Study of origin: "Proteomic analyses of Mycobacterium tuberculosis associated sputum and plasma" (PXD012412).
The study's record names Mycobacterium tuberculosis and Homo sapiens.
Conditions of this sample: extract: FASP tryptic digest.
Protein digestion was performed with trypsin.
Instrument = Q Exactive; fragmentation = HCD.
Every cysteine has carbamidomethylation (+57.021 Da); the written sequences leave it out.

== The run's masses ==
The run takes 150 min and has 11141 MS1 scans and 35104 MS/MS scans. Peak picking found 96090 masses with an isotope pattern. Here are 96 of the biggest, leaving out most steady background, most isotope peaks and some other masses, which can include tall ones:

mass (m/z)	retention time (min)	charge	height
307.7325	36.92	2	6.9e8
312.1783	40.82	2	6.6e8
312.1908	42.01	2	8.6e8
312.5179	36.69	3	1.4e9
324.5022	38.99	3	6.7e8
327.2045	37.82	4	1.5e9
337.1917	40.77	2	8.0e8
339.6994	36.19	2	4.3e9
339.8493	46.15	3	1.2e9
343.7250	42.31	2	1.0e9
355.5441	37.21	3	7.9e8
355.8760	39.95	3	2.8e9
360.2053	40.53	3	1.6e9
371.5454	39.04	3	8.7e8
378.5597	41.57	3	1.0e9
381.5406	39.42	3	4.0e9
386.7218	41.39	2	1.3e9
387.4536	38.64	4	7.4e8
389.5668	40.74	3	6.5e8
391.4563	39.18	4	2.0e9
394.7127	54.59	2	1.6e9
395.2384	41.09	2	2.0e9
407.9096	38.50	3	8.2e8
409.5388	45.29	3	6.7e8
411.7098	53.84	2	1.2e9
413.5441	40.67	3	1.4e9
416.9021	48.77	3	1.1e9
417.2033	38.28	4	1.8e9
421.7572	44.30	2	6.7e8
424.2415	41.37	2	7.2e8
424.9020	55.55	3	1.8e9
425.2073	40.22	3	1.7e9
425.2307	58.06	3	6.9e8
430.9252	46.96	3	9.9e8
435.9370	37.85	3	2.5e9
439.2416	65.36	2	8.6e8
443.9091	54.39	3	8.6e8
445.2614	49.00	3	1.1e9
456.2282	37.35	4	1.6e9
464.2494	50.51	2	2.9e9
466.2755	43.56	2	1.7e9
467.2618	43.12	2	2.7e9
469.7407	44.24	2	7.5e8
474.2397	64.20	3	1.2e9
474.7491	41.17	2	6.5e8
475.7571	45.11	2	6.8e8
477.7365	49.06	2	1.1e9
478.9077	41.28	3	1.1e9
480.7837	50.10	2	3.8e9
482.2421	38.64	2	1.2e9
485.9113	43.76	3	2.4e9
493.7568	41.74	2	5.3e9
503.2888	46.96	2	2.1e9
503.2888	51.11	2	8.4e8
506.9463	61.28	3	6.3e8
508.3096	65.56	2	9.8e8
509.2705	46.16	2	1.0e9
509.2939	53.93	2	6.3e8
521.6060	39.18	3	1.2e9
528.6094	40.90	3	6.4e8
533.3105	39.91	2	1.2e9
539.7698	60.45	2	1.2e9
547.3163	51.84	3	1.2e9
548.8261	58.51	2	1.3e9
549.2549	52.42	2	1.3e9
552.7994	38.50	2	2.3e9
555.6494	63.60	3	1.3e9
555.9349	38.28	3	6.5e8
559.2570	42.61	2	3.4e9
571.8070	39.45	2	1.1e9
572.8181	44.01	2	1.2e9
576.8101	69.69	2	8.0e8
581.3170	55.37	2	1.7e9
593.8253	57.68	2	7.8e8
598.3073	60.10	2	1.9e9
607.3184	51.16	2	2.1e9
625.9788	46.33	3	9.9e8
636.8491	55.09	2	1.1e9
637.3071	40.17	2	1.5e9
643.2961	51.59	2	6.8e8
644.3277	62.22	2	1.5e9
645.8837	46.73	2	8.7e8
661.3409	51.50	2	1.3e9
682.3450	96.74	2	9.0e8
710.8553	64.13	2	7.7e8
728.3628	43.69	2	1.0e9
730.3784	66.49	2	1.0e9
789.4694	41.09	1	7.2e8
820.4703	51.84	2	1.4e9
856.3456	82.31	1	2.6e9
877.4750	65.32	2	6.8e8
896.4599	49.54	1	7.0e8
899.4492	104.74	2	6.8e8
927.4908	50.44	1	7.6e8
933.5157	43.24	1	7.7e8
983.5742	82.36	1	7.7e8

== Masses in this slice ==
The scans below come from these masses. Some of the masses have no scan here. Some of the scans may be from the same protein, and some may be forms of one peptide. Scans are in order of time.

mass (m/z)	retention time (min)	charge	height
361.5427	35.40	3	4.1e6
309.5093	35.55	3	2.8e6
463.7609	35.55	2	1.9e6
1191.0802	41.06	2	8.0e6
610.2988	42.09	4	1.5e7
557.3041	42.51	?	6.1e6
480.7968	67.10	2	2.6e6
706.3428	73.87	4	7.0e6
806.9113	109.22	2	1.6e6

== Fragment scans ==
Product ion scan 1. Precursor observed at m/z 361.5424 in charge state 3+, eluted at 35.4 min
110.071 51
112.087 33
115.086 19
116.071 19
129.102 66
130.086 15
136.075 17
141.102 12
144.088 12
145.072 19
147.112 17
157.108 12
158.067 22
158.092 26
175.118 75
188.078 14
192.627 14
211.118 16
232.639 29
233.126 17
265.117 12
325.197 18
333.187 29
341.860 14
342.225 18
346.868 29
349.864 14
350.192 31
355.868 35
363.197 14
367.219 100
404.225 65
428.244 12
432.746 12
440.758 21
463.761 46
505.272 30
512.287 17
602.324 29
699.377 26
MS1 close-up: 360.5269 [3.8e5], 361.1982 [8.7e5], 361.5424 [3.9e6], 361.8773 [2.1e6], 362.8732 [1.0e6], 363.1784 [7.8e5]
Ions assigned: {"175.118": "y1", "333.187": "y3", "404.225": "y4", "505.272": "y5", "602.324": "y6", "699.377": "y7", "350.192": "y7²⁺", "428.244": "y8²⁺", "463.761": "y9²⁺", "192.627": "b3²⁺", "157.108": "y1-H2O", "158.092": "y1-NH3", "211.118": "b2-NH3", "367.219": "b3-NH3", "232.639": "b4-NH3²⁺", "355.868": "p-NH3³⁺", "325.197": "int(ARP)", "112.087": "immonium R-NH3"}
Candidate: RARPPTAGTR (confidence 99%)
Protein: Serine protease 57 (PRSS57, Q6UWY2)

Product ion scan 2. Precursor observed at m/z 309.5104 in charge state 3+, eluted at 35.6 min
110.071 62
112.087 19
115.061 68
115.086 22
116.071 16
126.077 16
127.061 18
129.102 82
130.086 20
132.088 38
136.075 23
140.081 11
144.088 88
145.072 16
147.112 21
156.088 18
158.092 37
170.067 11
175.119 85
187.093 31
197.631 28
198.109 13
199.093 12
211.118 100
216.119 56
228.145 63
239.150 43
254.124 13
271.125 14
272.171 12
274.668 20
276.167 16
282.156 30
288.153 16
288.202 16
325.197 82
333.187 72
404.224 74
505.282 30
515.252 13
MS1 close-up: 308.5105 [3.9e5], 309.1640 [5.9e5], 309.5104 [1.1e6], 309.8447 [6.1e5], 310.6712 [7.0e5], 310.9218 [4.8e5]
Compared with scan 1, this peptide measures about 156.10 Da lighter. Shared peaks include scan 1's y1, y3 and y4.
Ions assigned: {"175.119": "y1", "276.167": "y2", "333.187": "y3", "404.224": "y4", "228.145": "b2", "325.197": "b3", "158.092": "y1-NH3", "211.118": "b2-NH3", "112.087": "immonium R-NH3"}
Candidate: ARPPTAGTR (confidence 99%)
Protein: Serine protease 57 (PRSS57, Q6UWY2)

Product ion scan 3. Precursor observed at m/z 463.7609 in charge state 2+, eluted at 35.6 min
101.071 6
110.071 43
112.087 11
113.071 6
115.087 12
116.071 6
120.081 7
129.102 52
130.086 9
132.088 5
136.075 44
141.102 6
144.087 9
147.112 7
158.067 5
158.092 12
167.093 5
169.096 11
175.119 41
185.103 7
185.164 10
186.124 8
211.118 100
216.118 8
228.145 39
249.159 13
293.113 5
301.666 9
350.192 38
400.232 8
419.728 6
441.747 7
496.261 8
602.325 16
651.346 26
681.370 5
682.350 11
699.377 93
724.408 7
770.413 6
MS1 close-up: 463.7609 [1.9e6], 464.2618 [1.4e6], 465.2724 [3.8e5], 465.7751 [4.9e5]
Against scan 1, this peptide measures about 156.10 Da lighter. Recurring here: scan 1's y1, y6, y7 and y7²⁺.
Ions assigned: {"175.119": "y1", "602.325": "y6", "301.666": "y6²⁺", "699.377": "y7", "350.192": "y7²⁺", "228.145": "b2", "158.092": "y1-NH3", "681.370": "y7-H2O", "682.350": "y7-NH3", "419.728": "y8-NH3²⁺", "211.118": "b2-NH3", "112.087": "immonium R-NH3"}
Candidate: ARPPTAGTR (confidence 98%)
Protein: Serine protease 57 (PRSS57, Q6UWY2)

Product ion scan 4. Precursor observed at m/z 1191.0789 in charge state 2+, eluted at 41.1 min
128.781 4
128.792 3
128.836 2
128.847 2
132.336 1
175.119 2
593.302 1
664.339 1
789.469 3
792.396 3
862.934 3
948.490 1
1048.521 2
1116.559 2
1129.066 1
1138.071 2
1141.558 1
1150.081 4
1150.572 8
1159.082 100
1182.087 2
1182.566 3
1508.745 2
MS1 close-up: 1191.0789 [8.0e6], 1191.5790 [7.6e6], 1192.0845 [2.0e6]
Ions assigned: {"175.119": "y1", "593.302": "b6", "664.339": "b7", "792.396": "b8", "1048.521": "y9-CH4SO", "1159.082": "p-CH4SO²⁺", "1182.087": "p-H2O²⁺", "1182.566": "p-NH3²⁺"}
Candidate: IVGGHEAQPHSRPYMASLQM[Oxidation]R (confidence 30%); else IVGGHEAQPHSRPYM[Oxidation]ASLQMR (confidence 30%)
The fragments leave the site open.
Protein: Myeloblastin (PRTN3, P24158), if the peptide is right

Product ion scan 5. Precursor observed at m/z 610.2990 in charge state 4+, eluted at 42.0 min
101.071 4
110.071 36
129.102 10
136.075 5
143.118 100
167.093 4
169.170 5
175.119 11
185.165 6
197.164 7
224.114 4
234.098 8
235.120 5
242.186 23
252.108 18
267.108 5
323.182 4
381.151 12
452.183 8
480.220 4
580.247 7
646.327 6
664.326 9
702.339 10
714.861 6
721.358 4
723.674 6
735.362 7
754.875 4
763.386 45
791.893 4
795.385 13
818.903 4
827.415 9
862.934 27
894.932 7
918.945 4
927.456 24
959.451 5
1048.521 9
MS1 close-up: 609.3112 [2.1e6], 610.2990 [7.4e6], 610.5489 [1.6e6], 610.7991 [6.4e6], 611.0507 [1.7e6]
Ions assigned: none made
Candidate: no reliable match

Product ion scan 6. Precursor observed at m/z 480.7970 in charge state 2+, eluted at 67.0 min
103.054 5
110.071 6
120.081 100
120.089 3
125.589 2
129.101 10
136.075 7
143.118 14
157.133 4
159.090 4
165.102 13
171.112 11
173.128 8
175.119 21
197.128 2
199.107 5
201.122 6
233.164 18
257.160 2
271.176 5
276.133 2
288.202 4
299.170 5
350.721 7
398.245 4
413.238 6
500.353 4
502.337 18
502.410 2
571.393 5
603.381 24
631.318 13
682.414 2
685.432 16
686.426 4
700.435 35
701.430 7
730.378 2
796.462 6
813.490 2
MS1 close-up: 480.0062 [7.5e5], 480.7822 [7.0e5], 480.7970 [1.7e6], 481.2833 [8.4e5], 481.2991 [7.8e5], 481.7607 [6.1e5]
Ions assigned: {"175.119": "y1", "288.202": "y2", "502.337": "y4", "603.381": "y5", "700.435": "y6", "350.721": "y6²⁺", "271.176": "y2-NH3", "233.164": "a2", "171.112": "int(PT-CO)", "199.107": "int(PT)", "413.238": "int(PTTL)", "120.081": "immonium F"}
Candidate: LFPTTLIR (confidence 99%)
Protein: Protein LEG1 homolog (LEG1, Q6P5S2)

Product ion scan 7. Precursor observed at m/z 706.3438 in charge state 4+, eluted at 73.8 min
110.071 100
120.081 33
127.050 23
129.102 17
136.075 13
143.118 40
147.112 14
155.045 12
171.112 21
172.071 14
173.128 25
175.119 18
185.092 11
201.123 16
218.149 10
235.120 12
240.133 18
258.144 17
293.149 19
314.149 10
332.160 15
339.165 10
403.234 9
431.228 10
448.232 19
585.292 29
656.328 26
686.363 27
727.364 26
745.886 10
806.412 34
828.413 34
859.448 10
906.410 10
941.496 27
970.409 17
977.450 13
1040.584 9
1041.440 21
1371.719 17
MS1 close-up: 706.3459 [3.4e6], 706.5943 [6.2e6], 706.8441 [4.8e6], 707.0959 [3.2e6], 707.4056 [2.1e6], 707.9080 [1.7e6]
Ions assigned: {"175.119": "y1", "448.232": "y3", "585.292": "y4", "293.149": "y4²⁺", "656.328": "y5", "727.364": "y6", "828.413": "y7", "941.496": "y8", "1371.719": "y12", "686.363": "y12²⁺", "172.071": "b2", "745.886": "y13-H2O²⁺", "155.045": "b2-NH3", "185.092": "int(PS)", "235.120": "int(HP)", "314.149": "int(PSF-H2O)", "332.160": "int(PSF)", "431.228": "int(PSFV)", "110.071": "immonium H", "120.081": "immonium F"}
Candidate: GNP[Oxidation]GSHFCGGTLIHPSFVLTAAHCLR (confidence 35%)
Protein: Myeloblastin (PRTN3, P24158), if the peptide is right

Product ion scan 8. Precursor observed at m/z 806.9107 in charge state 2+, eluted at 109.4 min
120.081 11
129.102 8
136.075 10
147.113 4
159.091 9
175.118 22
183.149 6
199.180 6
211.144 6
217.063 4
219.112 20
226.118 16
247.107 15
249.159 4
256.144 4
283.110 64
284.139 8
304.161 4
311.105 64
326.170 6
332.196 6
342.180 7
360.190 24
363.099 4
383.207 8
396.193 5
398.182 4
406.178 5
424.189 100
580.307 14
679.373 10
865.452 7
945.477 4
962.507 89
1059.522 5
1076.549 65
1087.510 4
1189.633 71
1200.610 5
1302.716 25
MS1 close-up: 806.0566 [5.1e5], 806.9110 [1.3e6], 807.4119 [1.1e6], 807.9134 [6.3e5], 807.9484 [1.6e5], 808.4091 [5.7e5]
Ions assigned: {"175.118": "y1", "304.161": "y2", "580.307": "y4", "679.373": "y5", "865.452": "y6", "962.507": "y7", "1076.549": "y8", "1189.633": "y9", "1302.716": "y10", "311.105": "b2", "424.189": "b3", "945.477": "y7-NH3", "1059.522": "y8-NH3", "247.107": "b2-CH4SO", "360.190": "b3-CH4SO", "406.178": "b3-H2O", "283.110": "a2", "396.193": "a3", "256.144": "int(PW-CO)", "284.139": "int(PW)", "383.207": "int(PWV)", "398.182": "int(NPW)", "136.075": "immonium Y", "159.091": "immonium W"}
Candidate: M[Oxidation]YIINPWVYLER (confidence 99%)
Protein: Protein LEG1 homolog (LEG1, Q6P5S2)

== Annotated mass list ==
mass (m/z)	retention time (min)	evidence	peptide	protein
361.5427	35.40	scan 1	RARPPTAGTR	PRSS57
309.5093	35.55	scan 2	ARPPTAGTR	PRSS57
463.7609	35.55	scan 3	ARPPTAGTR	PRSS57
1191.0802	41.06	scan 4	IVGGHEAQPHSRPYMASLQM[Oxidation]R (only a guess)	PRTN3, if the peptide is right
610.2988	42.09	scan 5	unknown	-
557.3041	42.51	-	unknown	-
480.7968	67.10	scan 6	LFPTTLIR	LEG1
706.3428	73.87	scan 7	GNP[Oxidation]GSHFCGGTLIHPSFVLTAAHCLR (only a guess)	PRTN3, if the peptide is right
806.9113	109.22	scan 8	M[Oxidation]YIINPWVYLER	LEG1

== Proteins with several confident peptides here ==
- Scans 1, 2 and 3: 2 peptides of Serine protease 57 (PRSS57, Q6UWY2). These scans cover residues 147-156 of its 283 residues.
- Scans 6 and 8: 2 peptides of Protein LEG1 homolog (LEG1, Q6P5S2). These scans cover residues 49-60 and 251-258 of its 330 residues.